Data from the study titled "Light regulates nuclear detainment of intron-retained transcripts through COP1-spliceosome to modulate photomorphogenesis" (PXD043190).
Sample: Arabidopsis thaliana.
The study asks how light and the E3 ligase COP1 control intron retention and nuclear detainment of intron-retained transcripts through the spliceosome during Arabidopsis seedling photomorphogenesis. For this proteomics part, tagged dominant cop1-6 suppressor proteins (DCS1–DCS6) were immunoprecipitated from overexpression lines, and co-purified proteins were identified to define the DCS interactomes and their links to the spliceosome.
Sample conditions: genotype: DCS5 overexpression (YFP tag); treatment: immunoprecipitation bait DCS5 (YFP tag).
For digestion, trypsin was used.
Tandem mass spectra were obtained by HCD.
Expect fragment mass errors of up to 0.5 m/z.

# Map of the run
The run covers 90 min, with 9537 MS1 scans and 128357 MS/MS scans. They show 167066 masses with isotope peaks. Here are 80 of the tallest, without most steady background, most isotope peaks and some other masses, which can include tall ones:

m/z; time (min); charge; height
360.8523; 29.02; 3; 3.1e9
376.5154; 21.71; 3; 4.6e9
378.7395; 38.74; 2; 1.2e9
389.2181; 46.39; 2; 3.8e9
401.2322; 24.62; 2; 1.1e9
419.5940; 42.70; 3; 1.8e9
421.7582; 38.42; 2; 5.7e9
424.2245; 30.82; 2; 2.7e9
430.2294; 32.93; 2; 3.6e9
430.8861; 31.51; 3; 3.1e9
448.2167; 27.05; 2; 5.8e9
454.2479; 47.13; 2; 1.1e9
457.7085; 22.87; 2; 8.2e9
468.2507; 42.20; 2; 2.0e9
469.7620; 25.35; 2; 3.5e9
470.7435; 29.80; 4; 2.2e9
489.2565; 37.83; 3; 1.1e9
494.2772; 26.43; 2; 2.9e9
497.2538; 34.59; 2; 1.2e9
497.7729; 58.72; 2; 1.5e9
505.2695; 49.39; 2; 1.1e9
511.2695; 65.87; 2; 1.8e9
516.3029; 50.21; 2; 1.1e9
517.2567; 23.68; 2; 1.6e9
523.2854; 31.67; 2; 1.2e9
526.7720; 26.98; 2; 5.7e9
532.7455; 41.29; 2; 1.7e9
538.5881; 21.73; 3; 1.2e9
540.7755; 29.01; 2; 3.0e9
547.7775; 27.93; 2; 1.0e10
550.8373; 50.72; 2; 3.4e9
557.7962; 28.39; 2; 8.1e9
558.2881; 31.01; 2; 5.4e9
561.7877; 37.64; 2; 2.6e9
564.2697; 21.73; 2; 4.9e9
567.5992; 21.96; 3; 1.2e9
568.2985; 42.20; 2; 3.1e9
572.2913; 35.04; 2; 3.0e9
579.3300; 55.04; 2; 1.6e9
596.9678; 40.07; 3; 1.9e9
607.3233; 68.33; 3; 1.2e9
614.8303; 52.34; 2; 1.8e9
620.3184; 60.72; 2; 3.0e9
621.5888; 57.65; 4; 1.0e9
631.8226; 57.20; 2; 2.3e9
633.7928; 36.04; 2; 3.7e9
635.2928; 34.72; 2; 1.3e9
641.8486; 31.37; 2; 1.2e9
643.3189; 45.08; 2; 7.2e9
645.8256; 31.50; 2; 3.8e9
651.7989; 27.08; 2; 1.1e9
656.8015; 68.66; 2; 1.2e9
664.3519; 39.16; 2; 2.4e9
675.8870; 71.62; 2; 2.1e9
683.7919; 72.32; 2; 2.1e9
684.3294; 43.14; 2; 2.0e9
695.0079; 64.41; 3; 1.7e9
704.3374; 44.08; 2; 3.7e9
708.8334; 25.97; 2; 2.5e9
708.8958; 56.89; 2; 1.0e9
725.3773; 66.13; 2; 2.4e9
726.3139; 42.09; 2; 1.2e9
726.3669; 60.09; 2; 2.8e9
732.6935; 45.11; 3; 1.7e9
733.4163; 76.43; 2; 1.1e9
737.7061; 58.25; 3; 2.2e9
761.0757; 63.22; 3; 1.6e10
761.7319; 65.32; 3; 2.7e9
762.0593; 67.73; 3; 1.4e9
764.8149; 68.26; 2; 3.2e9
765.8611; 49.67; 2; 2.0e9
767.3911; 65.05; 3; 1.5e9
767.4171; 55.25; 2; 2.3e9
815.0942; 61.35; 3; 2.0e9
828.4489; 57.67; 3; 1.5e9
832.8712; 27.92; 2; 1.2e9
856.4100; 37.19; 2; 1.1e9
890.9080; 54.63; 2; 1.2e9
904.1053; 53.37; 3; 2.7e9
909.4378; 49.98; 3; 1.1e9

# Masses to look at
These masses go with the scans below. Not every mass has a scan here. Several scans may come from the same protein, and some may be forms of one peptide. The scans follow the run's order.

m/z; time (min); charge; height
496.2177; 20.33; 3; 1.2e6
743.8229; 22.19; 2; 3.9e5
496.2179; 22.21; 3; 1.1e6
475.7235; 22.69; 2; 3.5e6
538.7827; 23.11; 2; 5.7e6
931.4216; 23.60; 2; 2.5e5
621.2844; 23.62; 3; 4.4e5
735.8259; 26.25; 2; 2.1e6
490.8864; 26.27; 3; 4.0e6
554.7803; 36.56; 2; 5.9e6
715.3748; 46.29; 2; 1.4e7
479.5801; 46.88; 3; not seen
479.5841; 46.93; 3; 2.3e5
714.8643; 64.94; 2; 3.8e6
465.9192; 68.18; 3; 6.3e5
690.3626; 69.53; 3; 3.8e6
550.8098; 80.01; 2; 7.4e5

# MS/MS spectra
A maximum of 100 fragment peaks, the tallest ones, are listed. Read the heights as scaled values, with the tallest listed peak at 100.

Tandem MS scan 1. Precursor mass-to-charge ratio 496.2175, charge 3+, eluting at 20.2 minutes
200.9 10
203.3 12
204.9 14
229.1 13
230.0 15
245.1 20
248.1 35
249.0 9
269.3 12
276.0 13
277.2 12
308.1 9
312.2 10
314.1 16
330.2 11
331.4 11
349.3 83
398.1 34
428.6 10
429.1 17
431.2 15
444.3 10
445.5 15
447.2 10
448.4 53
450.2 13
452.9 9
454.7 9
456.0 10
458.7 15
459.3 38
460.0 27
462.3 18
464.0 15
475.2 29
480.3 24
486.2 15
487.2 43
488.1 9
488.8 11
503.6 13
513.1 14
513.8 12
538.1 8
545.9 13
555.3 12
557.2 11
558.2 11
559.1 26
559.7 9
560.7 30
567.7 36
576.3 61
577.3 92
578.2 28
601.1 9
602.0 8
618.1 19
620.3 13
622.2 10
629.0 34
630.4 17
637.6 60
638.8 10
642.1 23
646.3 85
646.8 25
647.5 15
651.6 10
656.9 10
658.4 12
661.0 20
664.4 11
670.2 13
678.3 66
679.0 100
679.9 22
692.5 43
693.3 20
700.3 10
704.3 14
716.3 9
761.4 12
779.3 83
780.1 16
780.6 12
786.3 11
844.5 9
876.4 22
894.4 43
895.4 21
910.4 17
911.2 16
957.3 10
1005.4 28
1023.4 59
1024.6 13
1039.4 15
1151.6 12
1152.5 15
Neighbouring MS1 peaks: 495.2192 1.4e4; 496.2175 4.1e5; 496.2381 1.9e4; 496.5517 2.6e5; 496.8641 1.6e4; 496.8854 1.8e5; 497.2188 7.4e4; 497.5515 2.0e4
First choice: M[+15.9949]GMKEDSDEVTTK
Chance of being right: 0.85
Other candidates: MGM[+15.9949]KEDSDEVTTK, 0.15
Annotation, assuming the first: 248.1: y2+, 349.3: y3+, 448.4: y4+, 577.3: y5+, 692.5: y6+, 779.3: y7+, 894.4: y8+, 1023.4: y9+, 1151.6: y10+, 576.3: y10++, 642.1: y11++, 204.9: b2+, 398.1: b7++, 910.4: b8+, 1039.4: b9+, 620.3: b11++, 308.1: a3+, 578.2: y5+ iso1, 693.3: y6+ iso1, 895.4: y8+ iso1, 1024.6: y9+ iso1

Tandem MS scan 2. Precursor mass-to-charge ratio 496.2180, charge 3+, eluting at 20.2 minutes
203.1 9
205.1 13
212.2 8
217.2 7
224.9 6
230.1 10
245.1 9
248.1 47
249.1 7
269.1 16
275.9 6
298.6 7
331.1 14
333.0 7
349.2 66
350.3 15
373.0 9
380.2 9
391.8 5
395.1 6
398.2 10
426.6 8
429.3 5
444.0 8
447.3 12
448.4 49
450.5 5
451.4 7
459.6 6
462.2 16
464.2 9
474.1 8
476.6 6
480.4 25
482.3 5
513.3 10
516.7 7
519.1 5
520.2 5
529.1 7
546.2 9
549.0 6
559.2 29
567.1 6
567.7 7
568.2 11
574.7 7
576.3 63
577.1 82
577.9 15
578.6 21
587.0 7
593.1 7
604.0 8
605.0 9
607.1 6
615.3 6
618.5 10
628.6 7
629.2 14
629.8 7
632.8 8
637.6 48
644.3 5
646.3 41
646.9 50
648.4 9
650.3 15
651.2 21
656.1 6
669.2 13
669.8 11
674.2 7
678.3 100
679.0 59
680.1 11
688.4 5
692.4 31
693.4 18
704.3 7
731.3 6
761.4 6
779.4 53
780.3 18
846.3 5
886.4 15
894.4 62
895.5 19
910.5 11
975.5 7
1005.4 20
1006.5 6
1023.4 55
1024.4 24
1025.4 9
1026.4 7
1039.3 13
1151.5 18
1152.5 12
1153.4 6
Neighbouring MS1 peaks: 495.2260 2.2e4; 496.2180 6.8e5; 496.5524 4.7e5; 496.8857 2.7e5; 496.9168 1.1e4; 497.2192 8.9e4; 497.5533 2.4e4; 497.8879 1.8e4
The same precursor as scan 1 and at about the same time. A modification may sit on another residue here, which would move the fragments between the two sites. The peaks in common include scan 1's y4+, y5+, y6+, y7+, y8+, y9+, y10+ and y10++.
First choice: MGM[+15.9949]KEDSDEVTTK
Chance of being right: 0.55
Other candidates: M[+15.9949]GMKEDSDEVTTK, 0.40
Annotation, assuming the first: 248.1: y2+, 349.2: y3+, 448.4: y4+, 577.1: y5+, 692.4: y6+, 779.4: y7+, 894.4: y8+, 1023.4: y9+, 1151.5: y10+, 576.3: y10++, 650.3: y11++, 678.3: y12++, 464.2: b4+, 398.2: b7++, 1039.3: b9+, 520.2: b9++, 230.1: y2-H2O+, 1005.4: y9-H2O+, 350.3: y3+ iso1, 693.4: y6+ iso1, 780.3: y7+ iso1, 895.5: y8+ iso1, 1006.5: y9-H2O+ iso1, 1024.4: y9+ iso1, 1152.5: y10+ iso1

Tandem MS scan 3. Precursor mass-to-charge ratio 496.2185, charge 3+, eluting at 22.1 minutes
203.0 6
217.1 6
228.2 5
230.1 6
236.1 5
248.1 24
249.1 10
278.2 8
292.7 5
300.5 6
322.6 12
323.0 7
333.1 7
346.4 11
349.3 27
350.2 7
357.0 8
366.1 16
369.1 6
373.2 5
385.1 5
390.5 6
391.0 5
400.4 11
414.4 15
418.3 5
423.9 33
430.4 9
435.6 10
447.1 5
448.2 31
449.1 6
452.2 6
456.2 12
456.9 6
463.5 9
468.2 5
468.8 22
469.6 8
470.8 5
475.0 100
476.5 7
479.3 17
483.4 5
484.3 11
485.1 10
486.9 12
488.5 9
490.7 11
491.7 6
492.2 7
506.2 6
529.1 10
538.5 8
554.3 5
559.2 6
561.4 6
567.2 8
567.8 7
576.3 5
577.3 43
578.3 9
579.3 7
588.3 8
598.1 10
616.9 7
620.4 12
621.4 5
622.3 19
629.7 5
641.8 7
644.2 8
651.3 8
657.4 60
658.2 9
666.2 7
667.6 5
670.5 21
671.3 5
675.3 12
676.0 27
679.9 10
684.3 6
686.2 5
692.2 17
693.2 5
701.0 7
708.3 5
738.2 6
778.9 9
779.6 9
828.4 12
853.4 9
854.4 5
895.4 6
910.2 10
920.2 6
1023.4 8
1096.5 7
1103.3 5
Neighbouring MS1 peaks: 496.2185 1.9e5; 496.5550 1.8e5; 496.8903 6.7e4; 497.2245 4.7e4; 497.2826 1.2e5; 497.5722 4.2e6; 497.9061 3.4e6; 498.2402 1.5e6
Same precursor as scan 1, but 2 min later. The peaks in common include scan 1's b11++, y2+, y3+, y4+, y5+, y6+, y9+ and y11++.
First choice: M[+15.9949]GMKEDSDEVTTK
Chance of being right: 0.95
Annotation: 248.1: y2+, 349.3: y3+, 448.2: y4+, 577.3: y5+, 692.2: y6+, 1023.4: y9+, 641.8: y11++, 670.5: y12++, 708.3: b6+, 910.2: b8+, 620.4: b11++, 230.1: y2-H2O+, 675.3: y6-NH3+, 350.2: y3+ iso1, 449.1: y4+ iso1, 578.3: y5+ iso1, 693.2: y6+ iso1

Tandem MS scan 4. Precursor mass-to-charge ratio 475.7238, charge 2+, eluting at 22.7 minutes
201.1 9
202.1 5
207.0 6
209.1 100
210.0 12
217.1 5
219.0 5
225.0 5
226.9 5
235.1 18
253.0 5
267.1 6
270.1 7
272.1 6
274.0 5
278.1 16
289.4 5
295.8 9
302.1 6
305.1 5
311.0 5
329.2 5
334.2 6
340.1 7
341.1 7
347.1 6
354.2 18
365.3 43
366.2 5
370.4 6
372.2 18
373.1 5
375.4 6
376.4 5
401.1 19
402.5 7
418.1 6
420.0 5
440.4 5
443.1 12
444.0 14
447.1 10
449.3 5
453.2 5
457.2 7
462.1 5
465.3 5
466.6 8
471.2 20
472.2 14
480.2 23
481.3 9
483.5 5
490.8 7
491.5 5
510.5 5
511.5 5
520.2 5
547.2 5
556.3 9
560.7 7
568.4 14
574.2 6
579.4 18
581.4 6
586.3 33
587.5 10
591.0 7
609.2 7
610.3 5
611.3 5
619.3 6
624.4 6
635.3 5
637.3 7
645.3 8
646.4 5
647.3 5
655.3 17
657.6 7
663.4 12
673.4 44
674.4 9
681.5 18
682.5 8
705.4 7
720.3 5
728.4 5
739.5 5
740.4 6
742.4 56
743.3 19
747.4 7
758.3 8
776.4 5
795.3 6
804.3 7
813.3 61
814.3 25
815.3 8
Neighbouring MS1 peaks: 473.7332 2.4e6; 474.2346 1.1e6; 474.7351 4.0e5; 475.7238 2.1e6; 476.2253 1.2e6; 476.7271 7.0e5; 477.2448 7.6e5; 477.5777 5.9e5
First choice: HAYVDSMK
Chance of being right: 0.99
Annotation: 278.1: y2+, 365.3: y3+, 480.2: y4+, 579.4: y5+, 742.4: y6+, 813.3: y7+, 209.1: b2+, 372.2: b3+, 471.2: b4+, 586.3: b5+, 673.4: b6+, 354.2: b3-H2O+, 453.2: b4-H2O+, 568.4: b5-H2O+, 655.3: b6-H2O+, 466.6: parent-H2O++, 366.2: y3+ iso1, 373.1: b3+ iso1, 481.3: y4+ iso1, 674.4: b6+ iso1, 743.3: y6+ iso1, 814.3: y7+ iso1

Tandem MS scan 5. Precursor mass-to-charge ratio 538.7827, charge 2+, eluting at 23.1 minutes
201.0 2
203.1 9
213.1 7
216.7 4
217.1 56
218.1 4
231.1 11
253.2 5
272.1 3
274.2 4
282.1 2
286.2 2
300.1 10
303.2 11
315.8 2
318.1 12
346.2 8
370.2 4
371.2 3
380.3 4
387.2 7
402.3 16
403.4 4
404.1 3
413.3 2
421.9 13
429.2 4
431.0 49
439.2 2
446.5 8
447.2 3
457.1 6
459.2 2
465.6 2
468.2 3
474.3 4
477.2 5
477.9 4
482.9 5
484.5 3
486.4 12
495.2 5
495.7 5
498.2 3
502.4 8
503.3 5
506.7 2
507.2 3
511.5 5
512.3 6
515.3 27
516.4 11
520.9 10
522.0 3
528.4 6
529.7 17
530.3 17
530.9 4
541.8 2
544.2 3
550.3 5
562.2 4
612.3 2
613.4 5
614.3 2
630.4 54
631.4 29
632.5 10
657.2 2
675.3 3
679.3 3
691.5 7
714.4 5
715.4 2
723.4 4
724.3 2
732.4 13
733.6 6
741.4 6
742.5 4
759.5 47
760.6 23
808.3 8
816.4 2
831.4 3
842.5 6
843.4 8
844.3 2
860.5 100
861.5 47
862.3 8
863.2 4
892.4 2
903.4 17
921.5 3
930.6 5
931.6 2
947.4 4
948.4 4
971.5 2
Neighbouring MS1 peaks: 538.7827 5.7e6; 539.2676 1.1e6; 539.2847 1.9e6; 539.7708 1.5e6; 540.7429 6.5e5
First choice: SETEDIVRK
Chance of being right: 0.99
Annotation: 303.2: y2+, 402.3: y3+, 515.3: y4+, 630.4: y5+, 759.5: y6+, 860.5: y7+, 431.0: y7++, 217.1: b2+, 318.1: b3+, 447.2: b4+, 562.2: b5+, 675.3: b6+, 286.2: y2-NH3+, 613.4: y5-NH3+, 741.4: y6-H2O+, 842.5: y7-H2O+, 421.9: y7-H2O++, 971.5: y8-H2O+, 486.4: y8-H2O++, 300.1: b3-H2O+, 429.2: b4-H2O+, 544.2: b5-H2O+, 529.7: parent-H2O++, 403.4: y3+ iso1, 516.4: y4+ iso1, 614.3: y5-NH3+ iso1, 631.4: y5+ iso1, 760.6: y6+ iso1, 861.5: y7+ iso1

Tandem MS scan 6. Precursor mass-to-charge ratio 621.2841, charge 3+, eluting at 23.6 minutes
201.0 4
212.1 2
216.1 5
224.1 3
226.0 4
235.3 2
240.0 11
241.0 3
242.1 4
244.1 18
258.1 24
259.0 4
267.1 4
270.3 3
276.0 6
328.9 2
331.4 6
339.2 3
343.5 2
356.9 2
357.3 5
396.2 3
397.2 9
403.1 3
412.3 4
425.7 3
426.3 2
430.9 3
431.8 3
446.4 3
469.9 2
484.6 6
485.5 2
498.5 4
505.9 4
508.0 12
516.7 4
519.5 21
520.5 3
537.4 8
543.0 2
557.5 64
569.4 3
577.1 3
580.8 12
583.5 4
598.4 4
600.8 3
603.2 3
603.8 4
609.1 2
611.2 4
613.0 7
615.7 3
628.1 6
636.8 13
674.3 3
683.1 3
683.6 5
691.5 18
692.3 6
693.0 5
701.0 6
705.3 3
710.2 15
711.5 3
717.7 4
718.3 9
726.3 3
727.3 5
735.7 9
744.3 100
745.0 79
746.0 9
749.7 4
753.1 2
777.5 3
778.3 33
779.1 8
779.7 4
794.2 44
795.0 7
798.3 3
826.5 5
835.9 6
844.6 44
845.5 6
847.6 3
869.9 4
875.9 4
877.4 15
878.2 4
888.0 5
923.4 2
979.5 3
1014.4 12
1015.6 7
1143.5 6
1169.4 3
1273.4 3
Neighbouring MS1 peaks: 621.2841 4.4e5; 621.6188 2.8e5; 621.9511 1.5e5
First choice: SSTVSQEEHVSGDTSSPK
Chance of being right: 0.99
Annotation: 244.1: y2+, 778.3: y8+, 877.4: y9+, 1014.4: y10+, 508.0: y10++, 1143.5: y11+, 636.8: y12++, 744.3: y14++, 794.2: y15++, 844.6: y16++, 888.0: y17++, 276.0: b3+, 674.3: y7-NH3+, 258.1: b3-H2O+, 779.1: y8+ iso1, 878.2: y9+ iso1, 1015.6: y10+ iso1

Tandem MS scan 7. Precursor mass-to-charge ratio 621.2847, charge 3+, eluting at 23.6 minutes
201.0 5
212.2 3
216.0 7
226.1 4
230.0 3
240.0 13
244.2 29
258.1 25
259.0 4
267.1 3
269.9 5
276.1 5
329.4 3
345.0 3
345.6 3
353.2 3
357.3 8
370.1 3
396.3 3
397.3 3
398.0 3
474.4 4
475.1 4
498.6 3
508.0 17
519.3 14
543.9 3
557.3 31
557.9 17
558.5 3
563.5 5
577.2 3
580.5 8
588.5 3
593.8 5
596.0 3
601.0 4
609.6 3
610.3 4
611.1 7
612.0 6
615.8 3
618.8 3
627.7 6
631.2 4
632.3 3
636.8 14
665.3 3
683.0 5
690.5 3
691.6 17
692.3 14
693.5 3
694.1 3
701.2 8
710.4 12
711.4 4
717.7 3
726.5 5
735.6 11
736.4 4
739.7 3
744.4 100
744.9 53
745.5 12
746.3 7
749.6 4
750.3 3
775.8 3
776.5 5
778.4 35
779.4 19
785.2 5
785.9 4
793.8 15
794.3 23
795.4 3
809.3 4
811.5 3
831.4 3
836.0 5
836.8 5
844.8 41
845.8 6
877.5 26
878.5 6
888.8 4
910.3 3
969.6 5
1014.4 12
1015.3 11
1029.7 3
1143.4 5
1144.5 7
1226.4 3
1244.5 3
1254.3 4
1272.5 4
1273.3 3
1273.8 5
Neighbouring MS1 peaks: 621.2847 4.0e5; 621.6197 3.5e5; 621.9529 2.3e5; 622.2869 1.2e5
The same precursor as scan 6 and at about the same time. Shared peaks include scan 6's y8+, y9+, y10+, y10++, y12++, y14++, y15++ and y16++.
First choice: SSTVSQEEHVSGDTSSPK
Chance of being right: 0.99
Annotation: 244.2: y2+, 519.3: y5+, 778.4: y8+, 877.5: y9+, 1014.4: y10+, 508.0: y10++, 1272.5: y12+, 636.8: y12++, 701.2: y13++, 744.4: y14++, 794.3: y15++, 844.8: y16++, 276.1: b3+, 735.6: y14-H2O++, 557.3: y16-H2O+++, 258.1: b3-H2O+, 779.4: y8+ iso1, 878.5: y9+ iso1

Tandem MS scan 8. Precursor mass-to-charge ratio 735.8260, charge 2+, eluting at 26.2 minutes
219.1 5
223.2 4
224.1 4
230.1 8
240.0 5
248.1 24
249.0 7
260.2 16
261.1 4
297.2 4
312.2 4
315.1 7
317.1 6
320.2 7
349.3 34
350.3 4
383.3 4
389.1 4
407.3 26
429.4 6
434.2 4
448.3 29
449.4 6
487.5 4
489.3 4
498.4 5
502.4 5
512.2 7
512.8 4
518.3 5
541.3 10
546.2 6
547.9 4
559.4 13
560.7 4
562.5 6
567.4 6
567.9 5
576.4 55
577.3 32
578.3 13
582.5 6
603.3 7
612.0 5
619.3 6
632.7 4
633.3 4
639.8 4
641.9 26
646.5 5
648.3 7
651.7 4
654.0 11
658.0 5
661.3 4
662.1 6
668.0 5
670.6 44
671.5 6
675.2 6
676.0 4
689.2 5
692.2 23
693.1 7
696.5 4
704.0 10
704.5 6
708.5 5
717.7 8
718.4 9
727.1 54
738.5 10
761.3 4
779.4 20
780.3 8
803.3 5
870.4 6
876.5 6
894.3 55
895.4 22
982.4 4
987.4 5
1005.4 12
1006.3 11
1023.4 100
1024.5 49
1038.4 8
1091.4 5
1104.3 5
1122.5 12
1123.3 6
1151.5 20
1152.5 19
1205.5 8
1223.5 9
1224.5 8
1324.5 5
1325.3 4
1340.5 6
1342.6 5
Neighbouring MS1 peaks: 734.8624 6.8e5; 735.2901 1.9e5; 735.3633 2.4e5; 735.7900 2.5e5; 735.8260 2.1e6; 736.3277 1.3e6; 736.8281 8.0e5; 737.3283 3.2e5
Relative to scan 1, this peptide measures about 15.99 Da lighter. Shared peaks include that scan's y2+, y3+, y7+, y9+, y10+, y10++ and y11++.
First choice: MGMKEDSDEVTTK
Chance of being right: 0.99
Annotation: 248.1: y2+, 349.3: y3+, 779.4: y7+, 1023.4: y9+, 1151.5: y10+, 576.4: y10++, 641.9: y11++, 670.6: y12++, 320.2: b3+, 1122.5: b10+, 1223.5: b11+, 1324.5: b12+, 230.1: y2-H2O+, 675.2: b6-NH3+, 1005.4: b9-H2O+, 1205.5: b11-H2O+, 448.3: y4+ or b4+, 559.4: y5-H2O+ or b5-H2O+, 692.2: b6+ or y6+, 894.3: y8+ or b8+, 727.1: parent-H2O++, 350.3: y3+ iso1, 780.3: y7+ iso1, 1024.5: y9+ iso1, 1123.3: b10+ iso1, 1224.5: b11+ iso1, 1325.3: b12+ iso1

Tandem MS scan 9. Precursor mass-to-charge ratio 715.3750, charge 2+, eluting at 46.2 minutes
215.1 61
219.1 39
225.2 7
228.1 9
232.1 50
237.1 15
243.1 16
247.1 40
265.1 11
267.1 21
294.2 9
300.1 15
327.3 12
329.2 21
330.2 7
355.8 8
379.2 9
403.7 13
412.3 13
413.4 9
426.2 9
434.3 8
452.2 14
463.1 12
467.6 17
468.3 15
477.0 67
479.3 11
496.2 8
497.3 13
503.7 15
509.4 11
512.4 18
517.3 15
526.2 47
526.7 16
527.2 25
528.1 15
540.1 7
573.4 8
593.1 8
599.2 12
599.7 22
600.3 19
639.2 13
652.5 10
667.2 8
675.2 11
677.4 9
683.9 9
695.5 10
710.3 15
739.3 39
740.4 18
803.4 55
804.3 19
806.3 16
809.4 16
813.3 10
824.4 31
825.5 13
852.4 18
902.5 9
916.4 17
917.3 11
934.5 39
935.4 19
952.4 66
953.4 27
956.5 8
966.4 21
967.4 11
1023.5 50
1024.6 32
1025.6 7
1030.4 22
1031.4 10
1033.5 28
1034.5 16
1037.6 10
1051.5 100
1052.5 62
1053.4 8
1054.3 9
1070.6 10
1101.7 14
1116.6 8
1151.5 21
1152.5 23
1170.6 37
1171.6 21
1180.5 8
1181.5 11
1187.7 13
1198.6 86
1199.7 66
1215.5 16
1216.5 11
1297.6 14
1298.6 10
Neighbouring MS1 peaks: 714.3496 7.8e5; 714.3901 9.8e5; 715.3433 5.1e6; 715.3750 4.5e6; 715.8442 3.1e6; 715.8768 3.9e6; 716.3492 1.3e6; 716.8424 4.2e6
First choice: ELAGRPAEQVFVN
Chance of being right: 0.99
Annotation: 232.1: y2+, 379.2: y3+, 806.3: y7+, 1116.6: y10+, 1187.7: y11+, 243.1: b2+, 527.2: b5+, 695.5: b7+, 824.4: b8+, 952.4: b9+, 477.0: b9++, 1051.5: b10+, 526.2: b10++, 1198.6: b11+, 1297.6: b12+, 225.2: b2-H2O+, 677.4: b7-H2O+, 934.5: b9-H2O+, 1033.5: b10-H2O+, 1180.5: b11-H2O+, 215.1: a2+, 1170.6: y11-NH3+ or a11+, 825.5: b8+ iso1, 935.4: b9-H2O+ iso1, 953.4: b9+ iso1, 1052.5: b10+ iso1, 1199.7: b11+ iso1, 1298.6: b12+ iso1

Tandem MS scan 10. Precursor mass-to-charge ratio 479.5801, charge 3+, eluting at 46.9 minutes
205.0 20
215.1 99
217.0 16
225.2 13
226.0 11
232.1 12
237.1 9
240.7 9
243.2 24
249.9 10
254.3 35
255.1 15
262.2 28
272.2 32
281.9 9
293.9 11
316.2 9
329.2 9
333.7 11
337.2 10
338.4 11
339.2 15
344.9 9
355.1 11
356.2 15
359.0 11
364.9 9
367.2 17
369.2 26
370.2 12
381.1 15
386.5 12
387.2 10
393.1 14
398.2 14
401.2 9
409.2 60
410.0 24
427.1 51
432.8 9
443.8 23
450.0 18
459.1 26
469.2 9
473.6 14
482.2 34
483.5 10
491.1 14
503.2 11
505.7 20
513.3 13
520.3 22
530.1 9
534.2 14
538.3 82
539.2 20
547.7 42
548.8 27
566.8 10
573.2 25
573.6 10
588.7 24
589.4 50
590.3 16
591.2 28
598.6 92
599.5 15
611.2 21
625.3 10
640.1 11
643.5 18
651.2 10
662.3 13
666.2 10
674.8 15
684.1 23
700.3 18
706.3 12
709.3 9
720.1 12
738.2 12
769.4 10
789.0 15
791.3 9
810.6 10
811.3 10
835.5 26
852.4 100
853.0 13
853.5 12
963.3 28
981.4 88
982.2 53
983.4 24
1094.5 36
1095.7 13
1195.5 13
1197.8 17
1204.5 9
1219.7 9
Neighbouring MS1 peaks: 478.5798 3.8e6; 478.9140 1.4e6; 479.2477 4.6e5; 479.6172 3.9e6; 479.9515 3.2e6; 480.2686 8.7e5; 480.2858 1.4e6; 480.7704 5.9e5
First choice: AGLTLEDAKEFDK
Chance of being right: 0.99
Annotation: 262.2: y2+, 409.2: y3+, 538.3: y4+, 369.2: y6++, 852.4: y7+, 427.1: y7++, 981.4: y8+, 1094.5: y9+, 547.7: y9++, 598.6: y10++, 700.3: b7+, 386.5: b8++, 482.2: y8-H2O++, 589.4: y10-H2O++, 539.2: y4+ iso1, 982.2: y8+ iso1

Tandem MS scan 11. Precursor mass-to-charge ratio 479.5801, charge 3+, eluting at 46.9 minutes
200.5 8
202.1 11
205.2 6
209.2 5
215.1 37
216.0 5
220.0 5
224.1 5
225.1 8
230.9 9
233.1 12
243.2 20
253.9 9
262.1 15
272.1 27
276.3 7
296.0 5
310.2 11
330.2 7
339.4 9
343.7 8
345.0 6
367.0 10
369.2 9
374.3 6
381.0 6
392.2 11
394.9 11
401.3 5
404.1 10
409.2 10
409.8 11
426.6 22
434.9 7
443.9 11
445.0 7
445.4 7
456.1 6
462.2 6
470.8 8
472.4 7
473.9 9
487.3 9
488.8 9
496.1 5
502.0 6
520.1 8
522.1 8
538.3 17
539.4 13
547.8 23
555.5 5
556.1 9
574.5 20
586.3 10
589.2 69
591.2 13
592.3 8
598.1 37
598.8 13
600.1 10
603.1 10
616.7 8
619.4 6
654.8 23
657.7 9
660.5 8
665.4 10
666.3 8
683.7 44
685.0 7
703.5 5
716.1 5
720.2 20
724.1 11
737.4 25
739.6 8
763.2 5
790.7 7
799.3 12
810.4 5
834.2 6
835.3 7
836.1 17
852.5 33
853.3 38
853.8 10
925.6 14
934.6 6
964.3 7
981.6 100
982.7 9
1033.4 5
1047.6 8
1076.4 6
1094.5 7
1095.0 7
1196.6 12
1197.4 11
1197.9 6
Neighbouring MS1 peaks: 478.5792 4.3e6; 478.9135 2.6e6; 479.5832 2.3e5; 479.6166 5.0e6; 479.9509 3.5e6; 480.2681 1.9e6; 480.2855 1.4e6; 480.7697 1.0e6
Same precursor as scan 10 and at about the same time. The peaks in common include that scan's y4+, y6++, y7+, y7++, y8+, y9+, y9++ and y10++.
First choice: AGLTLEDAKEFDK
Chance of being right: 0.99
Annotation: 262.1: y2+, 409.2: y3+, 538.3: y4+, 737.4: y6+, 369.2: y6++, 852.5: y7+, 426.6: y7++, 981.6: y8+, 1094.5: y9+, 547.8: y9++, 598.1: y10++, 654.8: y11++, 683.7: y12++, 392.2: y3-NH3+, 224.1: b3-H2O+, 473.9: parent-H2O+++, 982.7: y8+ iso1

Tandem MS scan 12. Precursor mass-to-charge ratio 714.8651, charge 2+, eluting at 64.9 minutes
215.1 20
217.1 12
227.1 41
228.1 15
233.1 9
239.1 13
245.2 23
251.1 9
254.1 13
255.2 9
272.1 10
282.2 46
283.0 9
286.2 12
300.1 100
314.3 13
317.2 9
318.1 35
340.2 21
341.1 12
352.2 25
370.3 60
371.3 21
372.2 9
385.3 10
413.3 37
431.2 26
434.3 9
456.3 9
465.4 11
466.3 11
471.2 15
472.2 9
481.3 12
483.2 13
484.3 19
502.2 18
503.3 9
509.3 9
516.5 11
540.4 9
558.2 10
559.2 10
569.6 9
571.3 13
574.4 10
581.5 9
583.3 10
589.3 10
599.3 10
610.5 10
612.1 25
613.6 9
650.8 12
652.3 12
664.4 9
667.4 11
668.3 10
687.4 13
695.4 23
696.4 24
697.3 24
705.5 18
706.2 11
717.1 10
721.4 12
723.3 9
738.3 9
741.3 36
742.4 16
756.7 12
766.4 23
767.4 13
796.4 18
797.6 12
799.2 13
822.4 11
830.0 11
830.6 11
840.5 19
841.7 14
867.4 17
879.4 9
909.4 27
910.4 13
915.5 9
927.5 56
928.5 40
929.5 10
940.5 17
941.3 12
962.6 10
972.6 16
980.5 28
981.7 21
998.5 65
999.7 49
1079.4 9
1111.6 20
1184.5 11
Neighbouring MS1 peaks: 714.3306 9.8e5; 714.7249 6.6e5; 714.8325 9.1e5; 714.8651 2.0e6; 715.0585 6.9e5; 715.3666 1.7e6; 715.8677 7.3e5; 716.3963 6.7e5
First choice: DTTLASVEELHTL
Chance of being right: 0.99
Annotation: 233.1: y2+, 370.3: y3+, 483.2: y4+, 741.3: y6+, 840.5: y7+, 927.5: y8+, 998.5: y9+, 1111.6: y10+, 217.1: b2+, 318.1: b3+, 431.2: b4+, 502.2: b5+, 589.3: b6+, 215.1: y2-H2O+, 352.2: y3-H2O+, 723.3: y6-H2O+, 822.4: y7-H2O+, 909.4: y8-H2O+, 980.5: y9-H2O+, 300.1: b3-H2O+, 413.3: b4-H2O+, 484.3: b5-H2O+, 571.3: b6-H2O+, 371.3: y3+ iso1, 742.4: y6+ iso1, 910.4: y8-H2O+ iso1, 928.5: y8+ iso1, 981.7: y9-H2O+ iso1, 999.7: y9+ iso1

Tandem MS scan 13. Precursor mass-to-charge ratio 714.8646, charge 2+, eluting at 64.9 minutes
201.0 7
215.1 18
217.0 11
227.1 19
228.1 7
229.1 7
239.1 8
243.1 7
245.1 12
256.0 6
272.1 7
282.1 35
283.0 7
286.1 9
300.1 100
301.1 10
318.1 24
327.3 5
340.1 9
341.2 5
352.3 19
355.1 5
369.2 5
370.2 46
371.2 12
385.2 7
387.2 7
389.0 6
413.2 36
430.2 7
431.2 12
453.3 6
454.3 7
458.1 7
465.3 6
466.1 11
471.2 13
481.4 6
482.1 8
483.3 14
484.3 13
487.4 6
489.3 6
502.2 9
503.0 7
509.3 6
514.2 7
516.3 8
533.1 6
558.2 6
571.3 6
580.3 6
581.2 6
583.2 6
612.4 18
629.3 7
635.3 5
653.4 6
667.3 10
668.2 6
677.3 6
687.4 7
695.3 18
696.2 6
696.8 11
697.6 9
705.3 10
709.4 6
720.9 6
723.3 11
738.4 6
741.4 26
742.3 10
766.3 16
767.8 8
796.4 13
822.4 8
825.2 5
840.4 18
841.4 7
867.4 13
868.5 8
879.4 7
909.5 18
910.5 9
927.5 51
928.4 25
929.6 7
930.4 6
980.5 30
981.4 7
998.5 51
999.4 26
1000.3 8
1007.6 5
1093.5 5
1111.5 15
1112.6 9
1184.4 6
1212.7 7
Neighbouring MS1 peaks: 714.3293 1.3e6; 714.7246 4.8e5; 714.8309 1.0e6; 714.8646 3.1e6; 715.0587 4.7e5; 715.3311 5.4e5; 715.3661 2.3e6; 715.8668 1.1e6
The same precursor as scan 12 and at about the same time. Recurring here: that scan's b5+, y3+, y4+, y6+, y7+, y8+, y9+ and y10+.
First choice: DTTLASVEELHTL
Chance of being right: 0.99
Annotation: 370.2: y3+, 483.3: y4+, 612.4: y5+, 741.4: y6+, 840.4: y7+, 927.5: y8+, 998.5: y9+, 1111.5: y10+, 1212.7: y11+, 217.0: b2+, 318.1: b3+, 431.2: b4+, 502.2: b5+, 215.1: y2-H2O+, 352.3: y3-H2O+, 465.3: y4-H2O+, 723.3: y6-H2O+, 822.4: y7-H2O+, 909.5: y8-H2O+, 980.5: y9-H2O+, 1093.5: y10-H2O+, 300.1: b3-H2O+, 413.2: b4-H2O+, 571.3: b6-H2O+, 371.2: y3+ iso1, 742.3: y6+ iso1, 841.4: y7+ iso1, 910.5: y8-H2O+ iso1, 981.4: y9-H2O+ iso1, 999.4: y9+ iso1, 1112.6: y10+ iso1

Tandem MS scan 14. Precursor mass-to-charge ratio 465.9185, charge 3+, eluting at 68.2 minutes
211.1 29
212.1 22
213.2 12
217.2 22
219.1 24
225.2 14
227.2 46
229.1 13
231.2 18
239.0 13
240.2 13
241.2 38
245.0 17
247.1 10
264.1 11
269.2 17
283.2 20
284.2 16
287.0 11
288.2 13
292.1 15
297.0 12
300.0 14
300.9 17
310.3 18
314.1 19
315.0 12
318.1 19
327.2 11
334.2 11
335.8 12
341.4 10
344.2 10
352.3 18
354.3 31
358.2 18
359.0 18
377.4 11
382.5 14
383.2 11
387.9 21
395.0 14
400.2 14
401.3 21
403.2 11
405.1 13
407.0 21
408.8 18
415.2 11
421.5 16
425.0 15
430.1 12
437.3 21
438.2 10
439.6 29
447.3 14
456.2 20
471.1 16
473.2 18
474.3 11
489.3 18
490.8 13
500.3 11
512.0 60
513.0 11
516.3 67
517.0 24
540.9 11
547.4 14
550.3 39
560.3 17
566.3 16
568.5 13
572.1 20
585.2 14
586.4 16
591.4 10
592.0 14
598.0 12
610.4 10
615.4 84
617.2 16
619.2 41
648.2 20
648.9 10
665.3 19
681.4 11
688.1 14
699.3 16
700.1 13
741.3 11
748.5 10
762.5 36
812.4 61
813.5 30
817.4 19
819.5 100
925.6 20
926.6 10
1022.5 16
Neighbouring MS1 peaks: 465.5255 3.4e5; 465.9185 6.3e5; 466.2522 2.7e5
First choice: ILFPIFDHVSHA
Chance of being right: 0.90
Annotation: 314.1: y3+, 550.3: y5+, 665.3: y6+, 812.4: y7+, 407.0: y7++, 1022.5: y9+, 512.0: y9++, 227.2: y2+ or b2+, 813.5: y7+ iso1

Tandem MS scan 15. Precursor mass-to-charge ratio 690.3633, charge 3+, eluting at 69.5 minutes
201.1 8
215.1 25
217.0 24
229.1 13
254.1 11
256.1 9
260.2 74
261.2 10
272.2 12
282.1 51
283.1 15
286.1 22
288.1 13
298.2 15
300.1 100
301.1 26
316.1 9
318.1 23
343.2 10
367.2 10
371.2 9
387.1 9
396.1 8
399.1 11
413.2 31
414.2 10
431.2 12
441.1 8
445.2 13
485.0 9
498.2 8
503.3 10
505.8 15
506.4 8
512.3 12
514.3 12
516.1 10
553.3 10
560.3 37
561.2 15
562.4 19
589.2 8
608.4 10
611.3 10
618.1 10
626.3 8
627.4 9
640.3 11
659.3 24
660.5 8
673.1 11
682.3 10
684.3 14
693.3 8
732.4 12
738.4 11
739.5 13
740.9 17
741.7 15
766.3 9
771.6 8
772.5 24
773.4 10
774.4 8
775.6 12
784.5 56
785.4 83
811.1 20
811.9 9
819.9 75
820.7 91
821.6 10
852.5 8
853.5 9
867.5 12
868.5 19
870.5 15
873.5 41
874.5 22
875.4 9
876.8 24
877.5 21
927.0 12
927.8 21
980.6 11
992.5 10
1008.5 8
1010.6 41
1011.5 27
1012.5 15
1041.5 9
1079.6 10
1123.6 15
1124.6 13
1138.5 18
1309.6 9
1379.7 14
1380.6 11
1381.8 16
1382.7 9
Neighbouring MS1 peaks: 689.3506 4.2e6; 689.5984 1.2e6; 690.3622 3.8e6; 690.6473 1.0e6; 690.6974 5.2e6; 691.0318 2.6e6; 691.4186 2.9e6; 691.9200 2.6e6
Compared with scan 12, the neutral mass is about 640.35 Da heavier. Shared peaks include that scan's b2+, b3+, b4+ and b6+. Moved by the same mass: scan 12's y2+ to 873.5 (y9+ here), y3+ to 1010.6 (y10+ here), y4+ to 1123.6 (y11+ here), y6+ to 1381.8 (y13+ here).
First choice: DTTLASVEELHTLVGGADIK
Chance of being right: 0.99
Annotation: 260.2: y2+, 503.3: y5+, 560.3: y6+, 659.3: y7+, 772.5: y8+, 873.5: y9+, 1010.6: y10+, 505.8: y10++, 1123.6: y11+, 562.4: y11++, 1381.8: y13+, 740.9: y14++, 784.5: y15++, 819.9: y16++, 876.8: y17++, 927.0: y18++, 217.0: b2+, 318.1: b3+, 431.2: b4+, 589.2: b6+, 300.1: b3-H2O+, 413.2: b4-H2O+, 1041.5: b10-H2O+, 414.2: b4-H2O+ iso1, 561.2: y6+ iso1, 660.5: y7+ iso1, 773.4: y8+ iso1, 874.5: y9+ iso1, 1011.5: y10+ iso1, 1124.6: y11+ iso1, 1382.7: y13+ iso1

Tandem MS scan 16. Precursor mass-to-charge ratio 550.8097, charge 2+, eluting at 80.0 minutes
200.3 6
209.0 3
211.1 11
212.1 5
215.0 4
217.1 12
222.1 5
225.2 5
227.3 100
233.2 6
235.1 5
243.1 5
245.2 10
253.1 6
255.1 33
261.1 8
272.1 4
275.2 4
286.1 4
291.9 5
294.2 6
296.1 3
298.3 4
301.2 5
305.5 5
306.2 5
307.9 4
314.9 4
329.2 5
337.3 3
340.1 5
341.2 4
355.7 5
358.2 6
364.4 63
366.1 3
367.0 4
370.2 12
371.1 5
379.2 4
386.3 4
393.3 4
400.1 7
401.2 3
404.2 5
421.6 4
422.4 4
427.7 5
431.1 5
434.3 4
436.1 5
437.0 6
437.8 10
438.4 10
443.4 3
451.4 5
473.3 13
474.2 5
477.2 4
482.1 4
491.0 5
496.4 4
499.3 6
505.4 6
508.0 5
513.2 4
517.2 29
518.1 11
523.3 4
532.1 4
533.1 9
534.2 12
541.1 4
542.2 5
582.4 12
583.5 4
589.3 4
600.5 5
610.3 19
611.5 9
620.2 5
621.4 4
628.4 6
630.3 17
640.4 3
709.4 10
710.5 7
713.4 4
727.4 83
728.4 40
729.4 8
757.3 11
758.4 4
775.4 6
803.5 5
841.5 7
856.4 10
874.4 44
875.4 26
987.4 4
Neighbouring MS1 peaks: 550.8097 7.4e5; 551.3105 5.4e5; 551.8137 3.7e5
Relative to scan 14, the neutral mass is about 295.13 Da lighter. Moved by the same mass, divided by the ion's charge: scan 14's y5+ to 255.1 (y2+ here), y6+ to 370.2 (y3+ here), y7+ to 517.2 (y4+ here), y9+ to 727.4 (y6+ here), y9++ to 364.4 (y6++ here).
First choice: ILFPIFDHV
Chance of being right: 0.99
Annotation: 255.1: y2+, 370.2: y3+, 517.2: y4+, 630.3: y5+, 727.4: y6+, 364.4: y6++, 874.4: y7+, 437.8: y7++, 227.3: b2+, 709.4: y6-H2O+, 856.4: y7-H2O+, 518.1: y4+ iso1, 728.4: y6+ iso1, 875.4: y7+ iso1

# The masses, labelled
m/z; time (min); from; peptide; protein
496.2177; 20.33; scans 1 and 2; M[+15.9949]GMKEDSDEVTTK (site uncertain); BIG5
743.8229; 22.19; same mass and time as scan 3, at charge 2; M[+15.9949]GMKEDSDEVTTK; BIG5
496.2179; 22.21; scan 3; M[+15.9949]GMKEDSDEVTTK; BIG5
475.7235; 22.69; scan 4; HAYVDSMK; BIG5
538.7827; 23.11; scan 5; SETEDIVRK; BIG5
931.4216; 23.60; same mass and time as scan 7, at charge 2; SSTVSQEEHVSGDTSSPK; BIG5
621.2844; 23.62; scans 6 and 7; SSTVSQEEHVSGDTSSPK; BIG5
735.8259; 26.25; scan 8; MGMKEDSDEVTTK; BIG5
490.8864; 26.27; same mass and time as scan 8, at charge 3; MGMKEDSDEVTTK; BIG5
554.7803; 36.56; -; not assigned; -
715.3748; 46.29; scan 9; ELAGRPAEQVFVN; BIG5
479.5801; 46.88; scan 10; AGLTLEDAKEFDK; AAE18
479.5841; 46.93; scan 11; AGLTLEDAKEFDK; AAE18
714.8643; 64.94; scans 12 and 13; DTTLASVEELHTL; BIG5
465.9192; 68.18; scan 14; ILFPIFDHVSHA; BIG5
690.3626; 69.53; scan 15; DTTLASVEELHTLVGGADIK; BIG5
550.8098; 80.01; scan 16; ILFPIFDHV; BIG5

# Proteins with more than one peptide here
- Scans 1, 2, 3, 4, 5, 6, 7, 8, 9, 12, 13, 14, 15 and 16: 9 peptides of Brefeldin A-inhibited guanine nucleotide-exchange protein 5 (BIG5, F4IXW2). These scans cover residues 243-260, 285-304, 348-360, 645-652, 804-812, 973-985 and 1281-1292 of its 1739 residues.